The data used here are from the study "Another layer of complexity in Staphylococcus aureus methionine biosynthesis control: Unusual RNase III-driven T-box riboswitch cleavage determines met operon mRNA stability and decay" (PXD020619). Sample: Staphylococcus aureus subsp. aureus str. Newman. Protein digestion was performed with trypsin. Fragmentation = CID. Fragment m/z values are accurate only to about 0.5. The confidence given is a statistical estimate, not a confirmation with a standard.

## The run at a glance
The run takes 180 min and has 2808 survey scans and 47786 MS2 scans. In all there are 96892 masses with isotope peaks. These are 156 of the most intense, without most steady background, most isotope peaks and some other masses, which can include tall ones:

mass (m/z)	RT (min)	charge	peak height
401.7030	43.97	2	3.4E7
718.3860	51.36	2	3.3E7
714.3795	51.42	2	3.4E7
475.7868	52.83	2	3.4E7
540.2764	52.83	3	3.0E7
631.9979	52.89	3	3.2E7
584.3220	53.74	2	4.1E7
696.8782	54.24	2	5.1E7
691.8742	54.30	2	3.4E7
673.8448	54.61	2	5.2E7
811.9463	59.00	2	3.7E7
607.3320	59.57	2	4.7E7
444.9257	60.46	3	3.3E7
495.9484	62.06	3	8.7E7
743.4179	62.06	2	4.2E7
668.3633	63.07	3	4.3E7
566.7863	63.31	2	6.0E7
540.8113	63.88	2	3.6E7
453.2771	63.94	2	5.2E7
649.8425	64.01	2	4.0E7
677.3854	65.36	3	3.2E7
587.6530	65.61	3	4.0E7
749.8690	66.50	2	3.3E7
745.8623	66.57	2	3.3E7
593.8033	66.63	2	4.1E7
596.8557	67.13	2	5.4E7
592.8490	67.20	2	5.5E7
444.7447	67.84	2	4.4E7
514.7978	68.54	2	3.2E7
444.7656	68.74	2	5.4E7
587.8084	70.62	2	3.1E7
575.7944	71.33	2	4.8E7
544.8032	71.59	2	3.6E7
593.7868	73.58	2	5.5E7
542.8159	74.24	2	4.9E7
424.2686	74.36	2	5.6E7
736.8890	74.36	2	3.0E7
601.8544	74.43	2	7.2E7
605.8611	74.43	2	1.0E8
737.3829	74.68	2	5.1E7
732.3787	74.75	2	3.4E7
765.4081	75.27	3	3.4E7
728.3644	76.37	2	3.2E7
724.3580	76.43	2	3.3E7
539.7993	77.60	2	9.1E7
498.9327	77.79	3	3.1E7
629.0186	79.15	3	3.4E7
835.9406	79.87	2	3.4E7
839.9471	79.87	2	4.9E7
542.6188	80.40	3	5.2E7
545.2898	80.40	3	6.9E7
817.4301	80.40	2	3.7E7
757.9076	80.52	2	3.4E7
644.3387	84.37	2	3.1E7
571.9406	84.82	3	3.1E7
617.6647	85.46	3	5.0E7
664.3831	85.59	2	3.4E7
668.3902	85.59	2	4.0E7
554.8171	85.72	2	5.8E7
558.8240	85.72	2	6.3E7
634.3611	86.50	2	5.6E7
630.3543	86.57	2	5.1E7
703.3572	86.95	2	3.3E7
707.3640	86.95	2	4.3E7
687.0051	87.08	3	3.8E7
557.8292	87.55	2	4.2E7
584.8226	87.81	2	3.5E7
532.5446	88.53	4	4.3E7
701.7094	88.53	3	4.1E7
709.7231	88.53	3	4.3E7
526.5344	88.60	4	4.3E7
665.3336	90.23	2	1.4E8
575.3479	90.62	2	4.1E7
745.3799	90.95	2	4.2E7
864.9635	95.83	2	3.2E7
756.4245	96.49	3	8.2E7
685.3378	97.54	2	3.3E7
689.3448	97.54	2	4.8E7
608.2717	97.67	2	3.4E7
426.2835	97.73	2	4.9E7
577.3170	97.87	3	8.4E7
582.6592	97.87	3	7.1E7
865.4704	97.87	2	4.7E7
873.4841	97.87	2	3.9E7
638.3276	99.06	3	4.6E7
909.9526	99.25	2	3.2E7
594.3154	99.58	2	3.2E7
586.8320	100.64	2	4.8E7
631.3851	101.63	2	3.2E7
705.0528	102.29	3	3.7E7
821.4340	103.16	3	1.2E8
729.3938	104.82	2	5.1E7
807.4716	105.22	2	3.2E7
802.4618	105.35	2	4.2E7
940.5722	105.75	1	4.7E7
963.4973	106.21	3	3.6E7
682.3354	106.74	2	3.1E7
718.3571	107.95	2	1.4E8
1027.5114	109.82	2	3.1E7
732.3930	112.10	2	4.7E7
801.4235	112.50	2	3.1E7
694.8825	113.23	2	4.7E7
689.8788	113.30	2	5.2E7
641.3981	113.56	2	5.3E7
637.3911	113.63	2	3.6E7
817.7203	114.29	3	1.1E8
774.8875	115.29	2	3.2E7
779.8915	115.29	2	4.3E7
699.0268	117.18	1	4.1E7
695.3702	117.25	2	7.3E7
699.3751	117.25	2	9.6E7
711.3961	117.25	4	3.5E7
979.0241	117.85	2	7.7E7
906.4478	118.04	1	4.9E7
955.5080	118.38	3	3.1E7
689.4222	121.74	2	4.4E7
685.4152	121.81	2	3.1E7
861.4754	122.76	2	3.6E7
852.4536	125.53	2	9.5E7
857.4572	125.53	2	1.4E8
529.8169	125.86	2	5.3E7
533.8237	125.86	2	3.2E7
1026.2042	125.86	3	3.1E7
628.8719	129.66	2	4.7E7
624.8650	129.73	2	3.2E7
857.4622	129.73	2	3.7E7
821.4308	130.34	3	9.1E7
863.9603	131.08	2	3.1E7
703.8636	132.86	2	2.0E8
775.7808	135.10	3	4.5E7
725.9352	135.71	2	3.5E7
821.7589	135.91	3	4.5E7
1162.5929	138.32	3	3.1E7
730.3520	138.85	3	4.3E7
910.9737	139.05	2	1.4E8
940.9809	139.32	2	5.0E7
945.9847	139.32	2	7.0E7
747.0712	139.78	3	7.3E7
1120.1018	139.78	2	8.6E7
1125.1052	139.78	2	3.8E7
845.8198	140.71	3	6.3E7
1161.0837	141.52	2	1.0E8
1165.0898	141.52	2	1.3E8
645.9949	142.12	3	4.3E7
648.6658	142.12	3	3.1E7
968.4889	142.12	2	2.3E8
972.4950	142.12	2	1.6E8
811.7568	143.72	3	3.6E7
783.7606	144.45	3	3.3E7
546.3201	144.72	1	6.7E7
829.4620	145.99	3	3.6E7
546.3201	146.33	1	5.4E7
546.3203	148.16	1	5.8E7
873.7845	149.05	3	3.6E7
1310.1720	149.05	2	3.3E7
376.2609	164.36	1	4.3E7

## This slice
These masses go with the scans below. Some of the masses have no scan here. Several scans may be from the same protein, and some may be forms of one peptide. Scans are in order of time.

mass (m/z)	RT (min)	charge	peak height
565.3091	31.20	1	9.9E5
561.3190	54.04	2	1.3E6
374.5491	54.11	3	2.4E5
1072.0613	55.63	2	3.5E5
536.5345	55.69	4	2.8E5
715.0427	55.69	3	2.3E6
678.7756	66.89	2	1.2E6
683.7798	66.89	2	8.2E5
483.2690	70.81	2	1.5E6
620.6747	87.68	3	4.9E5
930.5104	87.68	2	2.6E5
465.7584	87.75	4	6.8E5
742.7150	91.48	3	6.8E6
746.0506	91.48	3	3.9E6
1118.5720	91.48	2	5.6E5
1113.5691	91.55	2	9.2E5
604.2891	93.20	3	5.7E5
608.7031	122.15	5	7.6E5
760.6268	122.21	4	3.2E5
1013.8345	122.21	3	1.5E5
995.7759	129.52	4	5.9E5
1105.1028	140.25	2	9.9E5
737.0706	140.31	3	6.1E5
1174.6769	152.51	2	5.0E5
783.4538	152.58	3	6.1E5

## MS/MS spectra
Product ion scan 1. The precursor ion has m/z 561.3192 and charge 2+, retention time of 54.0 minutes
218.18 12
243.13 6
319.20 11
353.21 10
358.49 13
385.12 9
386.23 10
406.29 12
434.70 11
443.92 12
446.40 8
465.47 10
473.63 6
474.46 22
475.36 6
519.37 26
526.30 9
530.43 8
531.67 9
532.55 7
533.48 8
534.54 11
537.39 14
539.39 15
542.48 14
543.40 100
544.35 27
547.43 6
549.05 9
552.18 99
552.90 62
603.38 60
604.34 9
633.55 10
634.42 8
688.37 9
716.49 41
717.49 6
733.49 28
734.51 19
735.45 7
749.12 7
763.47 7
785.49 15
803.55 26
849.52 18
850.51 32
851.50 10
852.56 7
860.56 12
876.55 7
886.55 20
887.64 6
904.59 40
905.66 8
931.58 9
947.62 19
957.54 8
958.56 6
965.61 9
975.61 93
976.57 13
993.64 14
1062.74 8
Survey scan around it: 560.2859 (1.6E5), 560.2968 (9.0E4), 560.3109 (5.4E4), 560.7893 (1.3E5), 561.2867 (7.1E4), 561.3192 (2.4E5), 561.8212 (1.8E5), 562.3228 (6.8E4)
Rank 1: RLGFELSTAK
Confidence: 0.99
Other candidates: n/a
Peaks accounted for: {"y2": 218.18, "y3": 319.20, "y4": 406.29, "y5": 519.37, "y9": 965.61, "b5": 603.38, "b6": 716.49, "b7": 803.55, "b8": 904.59, "b9": 975.61, "b7-H2O": 785.49, "b8-H2O": 886.55, "b9-H2O": 957.54, "a4": 446.40, "a8": 876.55, "b4 or y9-H2O²⁺": 474.46, "y9-H2O or a9": 947.62, "p-H2O²⁺": 552.18, "b5 iso1": 604.34, "b6 iso1": 717.49, "b8 iso1": 905.66, "b9 iso1": 976.57}

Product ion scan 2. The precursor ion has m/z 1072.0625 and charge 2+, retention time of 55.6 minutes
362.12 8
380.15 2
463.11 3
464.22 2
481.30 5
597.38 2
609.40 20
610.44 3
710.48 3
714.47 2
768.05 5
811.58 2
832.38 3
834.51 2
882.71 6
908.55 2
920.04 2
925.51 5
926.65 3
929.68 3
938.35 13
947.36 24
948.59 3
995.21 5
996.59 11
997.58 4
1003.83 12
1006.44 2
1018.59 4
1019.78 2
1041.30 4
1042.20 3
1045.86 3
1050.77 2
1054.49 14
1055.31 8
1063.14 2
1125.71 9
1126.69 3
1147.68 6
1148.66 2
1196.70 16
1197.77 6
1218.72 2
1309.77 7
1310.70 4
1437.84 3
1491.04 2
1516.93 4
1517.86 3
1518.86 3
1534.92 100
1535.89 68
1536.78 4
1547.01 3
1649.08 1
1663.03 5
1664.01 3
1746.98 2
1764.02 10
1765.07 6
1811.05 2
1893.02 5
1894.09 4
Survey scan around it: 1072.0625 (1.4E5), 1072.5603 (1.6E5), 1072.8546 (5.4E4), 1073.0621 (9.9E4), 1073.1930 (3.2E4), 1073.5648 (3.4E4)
Rank 1: HIETKPQLAEANTLTYGTR
Confidence: 0.99
Other candidates: n/a
Peaks accounted for: {"y5": 597.38, "y6": 710.48, "y7": 811.58, "y8": 925.51, "y9": 996.59, "y10": 1125.71, "y11": 1196.70, "y12": 1309.77, "y13": 1437.84, "y14": 1534.92, "y14²⁺": 768.05, "y15": 1663.03, "y16": 1764.02, "y16²⁺": 882.71, "y17": 1893.02, "y17²⁺": 947.36, "y18²⁺": 1003.83, "b4": 481.30, "b5": 609.40, "b7": 834.51, "b9": 1018.59, "b10": 1147.68, "b11": 1218.72, "b14": 1547.01, "b16": 1811.05, "y8-NH3": 908.55, "y14-H2O": 1516.93, "y16-NH3": 1746.98, "y17-H2O²⁺": 938.35, "b3-H2O": 362.12, "b8-H2O": 929.68, "p-H2O²⁺": 1063.14, "b5 iso1": 610.44, "y8 iso1": 926.65, "y9 iso1": 997.58, "b9 iso1": 1019.78, "y10 iso1": 1126.69, "b10 iso1": 1148.66, "y11 iso1": 1197.77, "y12 iso1": 1310.70, "y14 iso1": 1535.89, "y15 iso1": 1664.01, "y16 iso1": 1765.07, "y17 iso1": 1894.09}

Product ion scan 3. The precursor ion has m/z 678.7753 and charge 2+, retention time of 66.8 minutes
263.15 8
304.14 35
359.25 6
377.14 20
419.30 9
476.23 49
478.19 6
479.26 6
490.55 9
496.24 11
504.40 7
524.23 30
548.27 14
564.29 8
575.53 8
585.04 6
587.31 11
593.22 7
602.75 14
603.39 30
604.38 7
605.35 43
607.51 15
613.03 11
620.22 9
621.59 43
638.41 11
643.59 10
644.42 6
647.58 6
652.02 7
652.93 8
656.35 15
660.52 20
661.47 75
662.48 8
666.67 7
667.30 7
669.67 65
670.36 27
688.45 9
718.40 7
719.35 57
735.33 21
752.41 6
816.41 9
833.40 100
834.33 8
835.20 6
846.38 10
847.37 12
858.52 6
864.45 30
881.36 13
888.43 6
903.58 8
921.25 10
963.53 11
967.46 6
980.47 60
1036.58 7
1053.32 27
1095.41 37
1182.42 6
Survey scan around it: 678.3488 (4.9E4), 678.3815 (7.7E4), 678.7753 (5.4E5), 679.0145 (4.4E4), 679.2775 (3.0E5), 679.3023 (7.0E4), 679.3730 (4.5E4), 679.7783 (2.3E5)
Rank 1: GGFDFNNEGDER
Confidence: 0.99
Other candidates: n/a
Peaks accounted for: {"y2": 304.14, "y3": 419.30, "y4": 476.23, "y5": 605.35, "y6": 719.35, "y7": 833.40, "y8": 980.47, "y9": 1095.41, "y9²⁺": 548.27, "y10²⁺": 621.59, "b4": 377.14, "b5": 524.23, "b6": 638.41, "b7": 752.41, "b8": 881.36, "b10": 1053.32, "b11": 1182.42, "y5-H2O": 587.31, "y7-NH3": 816.41, "b4-H2O": 359.25, "b6-H2O": 620.22, "b7-NH3": 735.33, "a5": 496.24, "p-H2O²⁺": 669.67, "y7 iso1": 834.33}

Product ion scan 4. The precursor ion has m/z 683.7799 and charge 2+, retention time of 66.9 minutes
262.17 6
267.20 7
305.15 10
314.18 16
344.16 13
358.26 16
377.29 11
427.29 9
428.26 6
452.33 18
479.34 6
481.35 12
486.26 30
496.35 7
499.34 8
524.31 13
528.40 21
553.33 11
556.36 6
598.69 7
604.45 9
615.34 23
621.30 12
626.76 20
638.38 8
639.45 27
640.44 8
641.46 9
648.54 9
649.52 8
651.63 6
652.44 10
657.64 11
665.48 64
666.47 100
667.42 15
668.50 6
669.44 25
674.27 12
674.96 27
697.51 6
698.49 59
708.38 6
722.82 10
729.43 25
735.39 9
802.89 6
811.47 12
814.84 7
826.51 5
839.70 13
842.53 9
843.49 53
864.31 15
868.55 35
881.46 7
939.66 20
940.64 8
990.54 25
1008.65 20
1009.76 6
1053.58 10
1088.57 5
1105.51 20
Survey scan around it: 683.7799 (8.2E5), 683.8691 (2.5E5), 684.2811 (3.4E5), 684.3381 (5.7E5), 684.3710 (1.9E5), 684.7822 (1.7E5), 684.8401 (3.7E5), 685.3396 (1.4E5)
Compared with scan 3, the neutral mass is about 10.01 Da heavier. Recurring here: that scan's b4, b5, b6, b8 and b10. Moved by the same mass: scan 3's y2 to 314.18, y4 to 486.26, y5 to 615.34, y6 to 729.43, y7 to 843.49.
Rank 1: GGFDFNNEGDER[+10.0083]
Confidence: 0.99
Other candidates: n/a
Peaks accounted for: {"y2": 314.18, "y4": 486.26, "y5": 615.34, "y6": 729.43, "y7": 843.49, "y8": 990.54, "y9": 1105.51, "y9²⁺": 553.33, "b3": 262.17, "b4": 377.29, "b5": 524.31, "b6": 638.38, "b8": 881.46, "b10": 1053.58, "y7-NH3": 826.51, "y9-NH3": 1088.57, "b6-NH3": 621.30, "b7-NH3": 735.39, "b8-NH3": 864.31, "a5": 496.35, "p-H2O²⁺": 674.96}

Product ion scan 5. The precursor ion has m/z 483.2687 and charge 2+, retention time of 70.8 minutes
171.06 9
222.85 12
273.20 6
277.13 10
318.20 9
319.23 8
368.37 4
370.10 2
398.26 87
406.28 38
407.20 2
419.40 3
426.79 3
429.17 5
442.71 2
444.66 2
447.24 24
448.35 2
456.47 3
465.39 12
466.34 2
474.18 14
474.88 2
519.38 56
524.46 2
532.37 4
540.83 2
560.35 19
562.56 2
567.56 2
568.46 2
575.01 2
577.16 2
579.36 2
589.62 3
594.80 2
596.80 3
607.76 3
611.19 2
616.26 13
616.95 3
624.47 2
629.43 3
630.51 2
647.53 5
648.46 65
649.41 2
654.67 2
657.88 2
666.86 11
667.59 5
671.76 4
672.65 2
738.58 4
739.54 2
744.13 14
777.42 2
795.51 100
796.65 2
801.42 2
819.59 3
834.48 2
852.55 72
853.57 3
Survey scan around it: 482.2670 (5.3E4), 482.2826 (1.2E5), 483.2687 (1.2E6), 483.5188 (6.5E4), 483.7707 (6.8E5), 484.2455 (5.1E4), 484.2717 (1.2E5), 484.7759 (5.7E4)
Relative to scan 1, the neutral mass is about 156.10 Da lighter. Recurring here: that scan's y3, y4 and y5. Moved by the same mass: that scan's b5 to 447.24 (b4 here), b6 to 560.35 (b5 here), b7 to 647.53 (b6 here), b9 to 819.59 (b8 here).
Rank 1: LGFELSTAK
Confidence: 0.99
Other candidates: n/a
Peaks accounted for: {"y3": 319.23, "y4": 406.28, "y5": 519.38, "y6": 648.46, "y7": 795.51, "y7²⁺": 398.26, "y8": 852.55, "y8²⁺": 426.79, "b2": 171.06, "b3": 318.20, "b4": 447.24, "b5": 560.35, "b6": 647.53, "b8": 819.59, "y7-H2O": 777.42, "y8-H2O": 834.48, "b4-H2O": 429.17, "b6-H2O": 629.43, "b8-H2O": 801.42, "a5": 532.37, "p-H2O²⁺": 474.18, "y4 iso1": 407.20, "b4 iso1": 448.35, "y6 iso1": 649.41, "y7 iso1": 796.65, "y8 iso1": 853.57}

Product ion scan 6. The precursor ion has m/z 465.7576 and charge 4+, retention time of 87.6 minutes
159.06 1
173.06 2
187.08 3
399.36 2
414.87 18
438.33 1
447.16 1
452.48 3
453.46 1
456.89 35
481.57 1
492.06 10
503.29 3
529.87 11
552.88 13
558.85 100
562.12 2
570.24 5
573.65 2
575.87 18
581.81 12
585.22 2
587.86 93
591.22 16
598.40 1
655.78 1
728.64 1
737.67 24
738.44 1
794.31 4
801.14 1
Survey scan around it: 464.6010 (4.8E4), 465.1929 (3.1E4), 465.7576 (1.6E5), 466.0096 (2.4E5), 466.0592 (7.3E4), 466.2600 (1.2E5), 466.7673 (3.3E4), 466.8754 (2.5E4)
Rank 1: VSSIYDHLVKEESLIK
Confidence: 0.99
Other candidates: n/a
Peaks accounted for: {"y10³⁺": 399.36, "y12²⁺": 737.67, "y12³⁺": 492.06, "y13²⁺": 794.31, "y14³⁺": 558.85, "y15³⁺": 587.86, "b2": 187.08, "y14-H2O³⁺": 552.88, "y15-H2O³⁺": 581.81, "y9²⁺ or y13³⁺": 529.87}

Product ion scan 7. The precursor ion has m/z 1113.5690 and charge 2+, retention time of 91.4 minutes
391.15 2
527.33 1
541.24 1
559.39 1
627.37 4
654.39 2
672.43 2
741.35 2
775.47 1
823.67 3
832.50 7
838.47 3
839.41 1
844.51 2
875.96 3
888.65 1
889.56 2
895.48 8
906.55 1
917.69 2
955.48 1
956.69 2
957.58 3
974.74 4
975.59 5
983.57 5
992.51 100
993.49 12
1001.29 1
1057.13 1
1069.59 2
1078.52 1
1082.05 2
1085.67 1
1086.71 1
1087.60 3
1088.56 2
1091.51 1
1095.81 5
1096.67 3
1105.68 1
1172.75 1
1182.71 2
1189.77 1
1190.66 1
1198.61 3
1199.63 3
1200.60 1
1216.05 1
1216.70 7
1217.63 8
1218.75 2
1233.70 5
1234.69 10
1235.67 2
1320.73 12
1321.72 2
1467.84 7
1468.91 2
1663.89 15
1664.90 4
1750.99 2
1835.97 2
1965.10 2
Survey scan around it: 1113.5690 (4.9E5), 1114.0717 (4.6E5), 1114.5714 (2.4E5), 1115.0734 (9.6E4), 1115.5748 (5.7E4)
Rank 1: LFNTSPVFSQIPGPNHVESR
Confidence: 0.99
Other candidates: n/a
Peaks accounted for: {"y3": 391.15, "y5": 627.37, "y7": 838.47, "y8": 895.48, "y9": 992.51, "y11": 1233.70, "y12": 1320.73, "y15": 1663.89, "y15²⁺": 832.50, "y16²⁺": 875.96, "y18²⁺": 983.57, "b8": 906.55, "b11": 1234.69, "b17": 1835.97, "y10-H2O": 1087.60, "y15-H2O²⁺": 823.67, "y17-H2O²⁺": 917.69, "b11-NH3": 1217.63, "y7 iso1": 839.41, "b11-NH3 iso1": 1218.75, "b11 iso1": 1235.67, "y12 iso1": 1321.72, "y15 iso1": 1664.90}

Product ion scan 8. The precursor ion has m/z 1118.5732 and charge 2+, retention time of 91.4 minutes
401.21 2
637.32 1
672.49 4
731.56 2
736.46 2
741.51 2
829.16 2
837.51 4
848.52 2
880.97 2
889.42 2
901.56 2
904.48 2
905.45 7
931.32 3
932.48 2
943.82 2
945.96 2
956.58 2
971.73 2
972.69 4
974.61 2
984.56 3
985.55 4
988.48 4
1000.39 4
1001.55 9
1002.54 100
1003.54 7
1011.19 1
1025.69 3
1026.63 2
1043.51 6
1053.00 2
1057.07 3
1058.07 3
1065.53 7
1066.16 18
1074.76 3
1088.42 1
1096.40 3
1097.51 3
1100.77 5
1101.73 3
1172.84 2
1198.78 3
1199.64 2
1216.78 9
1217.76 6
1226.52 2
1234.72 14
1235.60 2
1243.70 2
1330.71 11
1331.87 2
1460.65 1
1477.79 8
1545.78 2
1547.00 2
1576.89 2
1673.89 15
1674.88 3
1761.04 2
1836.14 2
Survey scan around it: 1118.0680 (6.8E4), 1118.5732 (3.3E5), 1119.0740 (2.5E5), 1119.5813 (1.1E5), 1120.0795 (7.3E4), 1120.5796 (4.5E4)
Relative to scan 7, this peptide measures about 10.01 Da heavier. Shared peaks include that scan's b11 and b17. Moved by the same mass: that scan's y3 to 401.21, y5 to 637.32, y7 to 848.52, y8 to 905.45, y9 to 1002.54.
Rank 1: LFNTSPVFSQIPGPNHVESR[+10.0083]
Confidence: 0.99
Other candidates: n/a
Peaks accounted for: {"y3": 401.21, "y5": 637.32, "y7": 848.52, "y8": 905.45, "y9": 1002.54, "y11": 1243.70, "y12": 1330.71, "y13": 1477.79, "y15": 1673.89, "y15²⁺": 837.51, "y18²⁺": 988.48, "b11": 1234.72, "b17": 1836.14, "y9-H2O": 984.56, "y9-NH3": 985.55, "b8-NH3": 889.42, "b11-H2O": 1216.78, "y9 iso1": 1003.54, "b11 iso1": 1235.60, "y15 iso1": 1674.88}

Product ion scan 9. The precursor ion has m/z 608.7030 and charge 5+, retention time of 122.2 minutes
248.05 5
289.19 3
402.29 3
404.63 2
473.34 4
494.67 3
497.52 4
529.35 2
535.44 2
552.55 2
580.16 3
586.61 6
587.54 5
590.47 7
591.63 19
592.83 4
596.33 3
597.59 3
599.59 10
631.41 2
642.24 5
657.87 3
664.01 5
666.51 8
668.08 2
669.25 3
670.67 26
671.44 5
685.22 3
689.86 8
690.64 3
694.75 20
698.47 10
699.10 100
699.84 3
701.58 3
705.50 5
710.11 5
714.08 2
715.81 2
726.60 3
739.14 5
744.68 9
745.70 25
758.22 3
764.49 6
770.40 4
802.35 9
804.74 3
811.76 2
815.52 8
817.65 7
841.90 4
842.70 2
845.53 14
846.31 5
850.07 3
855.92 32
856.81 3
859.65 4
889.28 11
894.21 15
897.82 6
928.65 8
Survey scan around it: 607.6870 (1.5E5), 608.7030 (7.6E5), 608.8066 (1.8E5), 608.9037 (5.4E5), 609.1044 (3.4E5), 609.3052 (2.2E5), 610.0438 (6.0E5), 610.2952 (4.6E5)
Rank 1: SC[+57.0215]LNDC[+57.0215]YDK[+8.0142]VSSIYDHLVK[+8.0142]EESLIK[+8.0142]
Confidence: 0.99
Other candidates: n/a
Peaks accounted for: {"y12²⁺": 745.70, "y13²⁺": 802.35, "y15²⁺": 889.28, "y21³⁺": 855.92, "y22³⁺": 894.21, "b2": 248.05, "y14²⁺ or y7-NH3": 845.53}

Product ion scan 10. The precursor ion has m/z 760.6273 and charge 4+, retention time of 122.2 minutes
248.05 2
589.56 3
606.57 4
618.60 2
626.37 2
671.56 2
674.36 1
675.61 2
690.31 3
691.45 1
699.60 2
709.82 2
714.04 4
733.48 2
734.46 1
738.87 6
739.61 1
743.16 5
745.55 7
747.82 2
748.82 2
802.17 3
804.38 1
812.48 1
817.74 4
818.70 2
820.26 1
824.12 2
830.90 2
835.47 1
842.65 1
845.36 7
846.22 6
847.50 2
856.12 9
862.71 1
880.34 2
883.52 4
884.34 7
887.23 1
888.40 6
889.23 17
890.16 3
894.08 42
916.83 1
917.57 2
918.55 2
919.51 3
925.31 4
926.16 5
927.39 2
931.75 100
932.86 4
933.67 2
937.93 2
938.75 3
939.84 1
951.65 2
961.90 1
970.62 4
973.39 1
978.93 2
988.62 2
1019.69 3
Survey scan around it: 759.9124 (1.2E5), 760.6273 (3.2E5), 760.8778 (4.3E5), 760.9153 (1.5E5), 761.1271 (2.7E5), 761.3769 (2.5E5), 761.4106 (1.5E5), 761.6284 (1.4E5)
Same neutral mass as scan 9, in a different charge state and at about the same time. The peaks in common include scan 9's b2, y12²⁺, y13²⁺, y15²⁺, y21³⁺ and y22³⁺.
Rank 1: SC[+57.0215]LNDC[+57.0215]YDK[+8.0142]VSSIYDHLVK[+8.0142]EESLIK[+8.0142]
Confidence: 0.99
Other candidates: n/a
Peaks accounted for: {"y10²⁺": 606.57, "y12²⁺": 745.55, "y13²⁺": 802.17, "y15²⁺": 889.23, "y16²⁺": 938.75, "y21³⁺": 856.12, "y22³⁺": 894.08, "y23³⁺": 931.75, "b2": 248.05}

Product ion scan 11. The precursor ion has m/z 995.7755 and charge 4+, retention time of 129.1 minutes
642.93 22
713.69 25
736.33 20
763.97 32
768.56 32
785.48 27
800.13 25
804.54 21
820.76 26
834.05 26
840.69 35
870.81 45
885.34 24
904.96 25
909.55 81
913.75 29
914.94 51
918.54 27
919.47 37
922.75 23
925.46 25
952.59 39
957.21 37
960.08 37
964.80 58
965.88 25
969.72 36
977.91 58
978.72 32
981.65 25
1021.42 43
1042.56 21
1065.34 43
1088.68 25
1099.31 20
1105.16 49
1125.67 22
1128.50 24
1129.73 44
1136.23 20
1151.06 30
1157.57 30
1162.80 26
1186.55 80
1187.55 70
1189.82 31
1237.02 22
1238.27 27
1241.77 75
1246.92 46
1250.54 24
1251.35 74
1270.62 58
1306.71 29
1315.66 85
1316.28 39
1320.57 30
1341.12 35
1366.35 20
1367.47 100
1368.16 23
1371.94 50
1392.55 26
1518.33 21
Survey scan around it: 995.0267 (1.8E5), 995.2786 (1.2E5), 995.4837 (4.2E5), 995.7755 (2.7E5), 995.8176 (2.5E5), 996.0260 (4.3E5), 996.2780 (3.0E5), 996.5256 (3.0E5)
Rank 1: unidentified

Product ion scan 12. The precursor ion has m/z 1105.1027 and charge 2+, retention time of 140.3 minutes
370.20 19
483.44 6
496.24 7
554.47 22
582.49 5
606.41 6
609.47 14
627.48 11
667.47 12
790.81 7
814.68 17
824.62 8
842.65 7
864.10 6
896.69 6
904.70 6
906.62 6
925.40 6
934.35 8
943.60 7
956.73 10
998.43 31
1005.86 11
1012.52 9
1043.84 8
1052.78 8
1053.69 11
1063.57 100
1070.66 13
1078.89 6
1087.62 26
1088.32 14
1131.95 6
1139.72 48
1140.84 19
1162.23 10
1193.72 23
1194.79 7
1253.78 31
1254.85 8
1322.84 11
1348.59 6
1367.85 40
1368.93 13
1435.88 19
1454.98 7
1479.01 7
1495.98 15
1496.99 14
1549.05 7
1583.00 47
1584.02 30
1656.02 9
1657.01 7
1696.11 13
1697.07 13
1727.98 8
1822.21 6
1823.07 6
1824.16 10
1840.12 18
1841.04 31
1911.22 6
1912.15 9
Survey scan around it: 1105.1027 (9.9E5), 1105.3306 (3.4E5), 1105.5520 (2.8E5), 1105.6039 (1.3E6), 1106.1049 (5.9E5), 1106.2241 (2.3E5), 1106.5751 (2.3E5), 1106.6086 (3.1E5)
Rank 1: TIEGLLSQNNPVEFIAIASGK[+8.0142]
Confidence: 0.99
Other candidates: n/a
Peaks accounted for: {"y4": 370.20, "y5": 483.44, "y6": 554.47, "y7": 667.47, "y8": 814.68, "y9": 943.60, "y11": 1139.72, "y12": 1253.78, "y13": 1367.85, "y14": 1495.98, "y15": 1583.00, "y16": 1696.11, "y19²⁺": 998.43, "b6": 627.48, "b8": 842.65, "b9": 956.73, "b10": 1070.66, "b15": 1656.02, "b17": 1840.12, "b18": 1911.22, "y14-NH3": 1479.01, "b5-H2O": 496.24, "b6-H2O": 609.47, "b8-H2O": 824.62, "b10-H2O": 1052.78, "b10-NH3": 1053.69, "b17-H2O": 1822.21, "y11 iso1": 1140.84, "y12 iso1": 1254.85, "y13 iso1": 1368.93, "y14 iso1": 1496.99, "y15 iso1": 1584.02, "b15 iso1": 1657.01, "y16 iso1": 1697.07, "b18 iso1": 1912.15}

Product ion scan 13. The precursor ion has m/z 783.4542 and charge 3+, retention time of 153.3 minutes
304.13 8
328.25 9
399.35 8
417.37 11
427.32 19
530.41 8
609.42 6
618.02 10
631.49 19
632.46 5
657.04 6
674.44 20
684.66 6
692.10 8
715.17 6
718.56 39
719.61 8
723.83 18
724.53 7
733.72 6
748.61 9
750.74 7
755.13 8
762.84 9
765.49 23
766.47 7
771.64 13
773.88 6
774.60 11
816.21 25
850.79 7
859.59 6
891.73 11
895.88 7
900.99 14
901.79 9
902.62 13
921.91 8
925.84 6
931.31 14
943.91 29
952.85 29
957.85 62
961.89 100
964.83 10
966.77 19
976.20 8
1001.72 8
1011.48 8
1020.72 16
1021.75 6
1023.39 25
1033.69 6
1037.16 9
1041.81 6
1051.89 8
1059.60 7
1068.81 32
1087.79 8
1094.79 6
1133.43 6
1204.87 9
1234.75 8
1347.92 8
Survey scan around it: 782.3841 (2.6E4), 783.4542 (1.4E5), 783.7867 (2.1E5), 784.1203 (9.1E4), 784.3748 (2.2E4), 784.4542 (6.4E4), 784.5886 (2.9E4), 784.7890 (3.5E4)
Rank 1: VIDVPTPNIDAVIVIASTILER
Confidence: 0.99
Other candidates: n/a
Peaks accounted for: {"y2": 304.13, "y3": 417.37, "y4": 530.41, "y5": 631.49, "y6": 718.56, "y8": 902.62, "y9": 1001.72, "y18²⁺": 961.89, "y20²⁺": 1068.81, "b3": 328.25, "b4": 427.32, "b12": 1234.75, "b12²⁺": 618.02, "b13": 1347.92, "b13²⁺": 674.44, "b16²⁺": 816.21, "b17²⁺": 859.59, "b19²⁺": 966.77, "b20²⁺": 1023.39, "b21²⁺": 1087.79, "y18-H2O²⁺": 952.85, "b14-H2O²⁺": 715.17, "b19-H2O²⁺": 957.85, "y3-H2O or a4": 399.35, "b15-H2O²⁺ or y7-H2O": 771.64, "y5 iso1": 632.46, "y6 iso1": 719.61}

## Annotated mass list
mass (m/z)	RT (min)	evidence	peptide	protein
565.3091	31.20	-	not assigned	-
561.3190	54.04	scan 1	RLGFELSTAK	6-phosphogluconate dehydrogenase, decarboxylating (A0A0H3KID5)
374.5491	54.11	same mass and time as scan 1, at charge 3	RLGFELSTAK	6-phosphogluconate dehydrogenase, decarboxylating (A0A0H3KID5)
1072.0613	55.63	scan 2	HIETKPQLAEANTLTYGTR	6-phosphogluconate dehydrogenase, decarboxylating (A0A0H3KID5)
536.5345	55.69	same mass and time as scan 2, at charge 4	HIETKPQLAEANTLTYGTR	6-phosphogluconate dehydrogenase, decarboxylating (A0A0H3KID5)
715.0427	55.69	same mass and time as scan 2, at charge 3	HIETKPQLAEANTLTYGTR	6-phosphogluconate dehydrogenase, decarboxylating (A0A0H3KID5)
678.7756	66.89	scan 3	GGFDFNNEGDER	6-phosphogluconate dehydrogenase, decarboxylating (A0A0H3KID5)
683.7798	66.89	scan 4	GGFDFNNEGDER[+10.0083]	6-phosphogluconate dehydrogenase, decarboxylating (A0A0H3KID5)
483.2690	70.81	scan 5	LGFELSTAK	6-phosphogluconate dehydrogenase, decarboxylating (A0A0H3KID5)
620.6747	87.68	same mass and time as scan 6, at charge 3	VSSIYDHLVKEESLIK	6-phosphogluconate dehydrogenase, decarboxylating (A0A0H3KID5)
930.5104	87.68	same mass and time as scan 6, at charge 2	VSSIYDHLVKEESLIK	6-phosphogluconate dehydrogenase, decarboxylating (A0A0H3KID5)
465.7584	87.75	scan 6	VSSIYDHLVKEESLIK	6-phosphogluconate dehydrogenase, decarboxylating (A0A0H3KID5)
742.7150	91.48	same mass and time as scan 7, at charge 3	LFNTSPVFSQIPGPNHVESR	6-phosphogluconate dehydrogenase, decarboxylating (A0A0H3KID5)
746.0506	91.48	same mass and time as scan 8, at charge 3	LFNTSPVFSQIPGPNHVESR[+10.0083]	6-phosphogluconate dehydrogenase, decarboxylating (A0A0H3KID5)
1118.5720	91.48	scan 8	LFNTSPVFSQIPGPNHVESR[+10.0083]	6-phosphogluconate dehydrogenase, decarboxylating (A0A0H3KID5)
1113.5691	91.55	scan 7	LFNTSPVFSQIPGPNHVESR	6-phosphogluconate dehydrogenase, decarboxylating (A0A0H3KID5)
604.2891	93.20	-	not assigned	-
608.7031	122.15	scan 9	SC[+57.0215]LNDC[+57.0215]YDK[+8.0142]VSSIYDHLVK[+8.0142]EESLIK[+8.0142]	6-phosphogluconate dehydrogenase, decarboxylating (A0A0H3KID5)
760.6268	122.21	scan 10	SC[+57.0215]LNDC[+57.0215]YDK[+8.0142]VSSIYDHLVK[+8.0142]EESLIK[+8.0142]	6-phosphogluconate dehydrogenase, decarboxylating (A0A0H3KID5)
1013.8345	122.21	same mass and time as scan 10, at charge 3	SC[+57.0215]LNDC[+57.0215]YDK[+8.0142]VSSIYDHLVK[+8.0142]EESLIK[+8.0142]	6-phosphogluconate dehydrogenase, decarboxylating (A0A0H3KID5)
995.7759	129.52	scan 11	not assigned	-
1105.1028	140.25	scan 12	TIEGLLSQNNPVEFIAIASGK[+8.0142]	Iron-sulfur cluster carrier protein (A0A0H3K9T9)
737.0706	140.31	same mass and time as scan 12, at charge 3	TIEGLLSQNNPVEFIAIASGK[+8.0142]	Iron-sulfur cluster carrier protein (A0A0H3K9T9)
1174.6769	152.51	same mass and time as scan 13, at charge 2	VIDVPTPNIDAVIVIASTILER	6-phosphogluconate dehydrogenase, decarboxylating (A0A0H3KID5)
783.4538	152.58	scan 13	VIDVPTPNIDAVIVIASTILER	6-phosphogluconate dehydrogenase, decarboxylating (A0A0H3KID5)

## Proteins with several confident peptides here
- Scans 1, 2, 3, 4, 5, 6, 7, 8, 9, 10 and 13: 8 peptides of 6-phosphogluconate dehydrogenase, decarboxylating (NWMN_2201, A0A0H3KID5). These scans cover residues 45-56, 124-142, 167-191, 247-256, 277-296 and 315-336 of its 360 residues.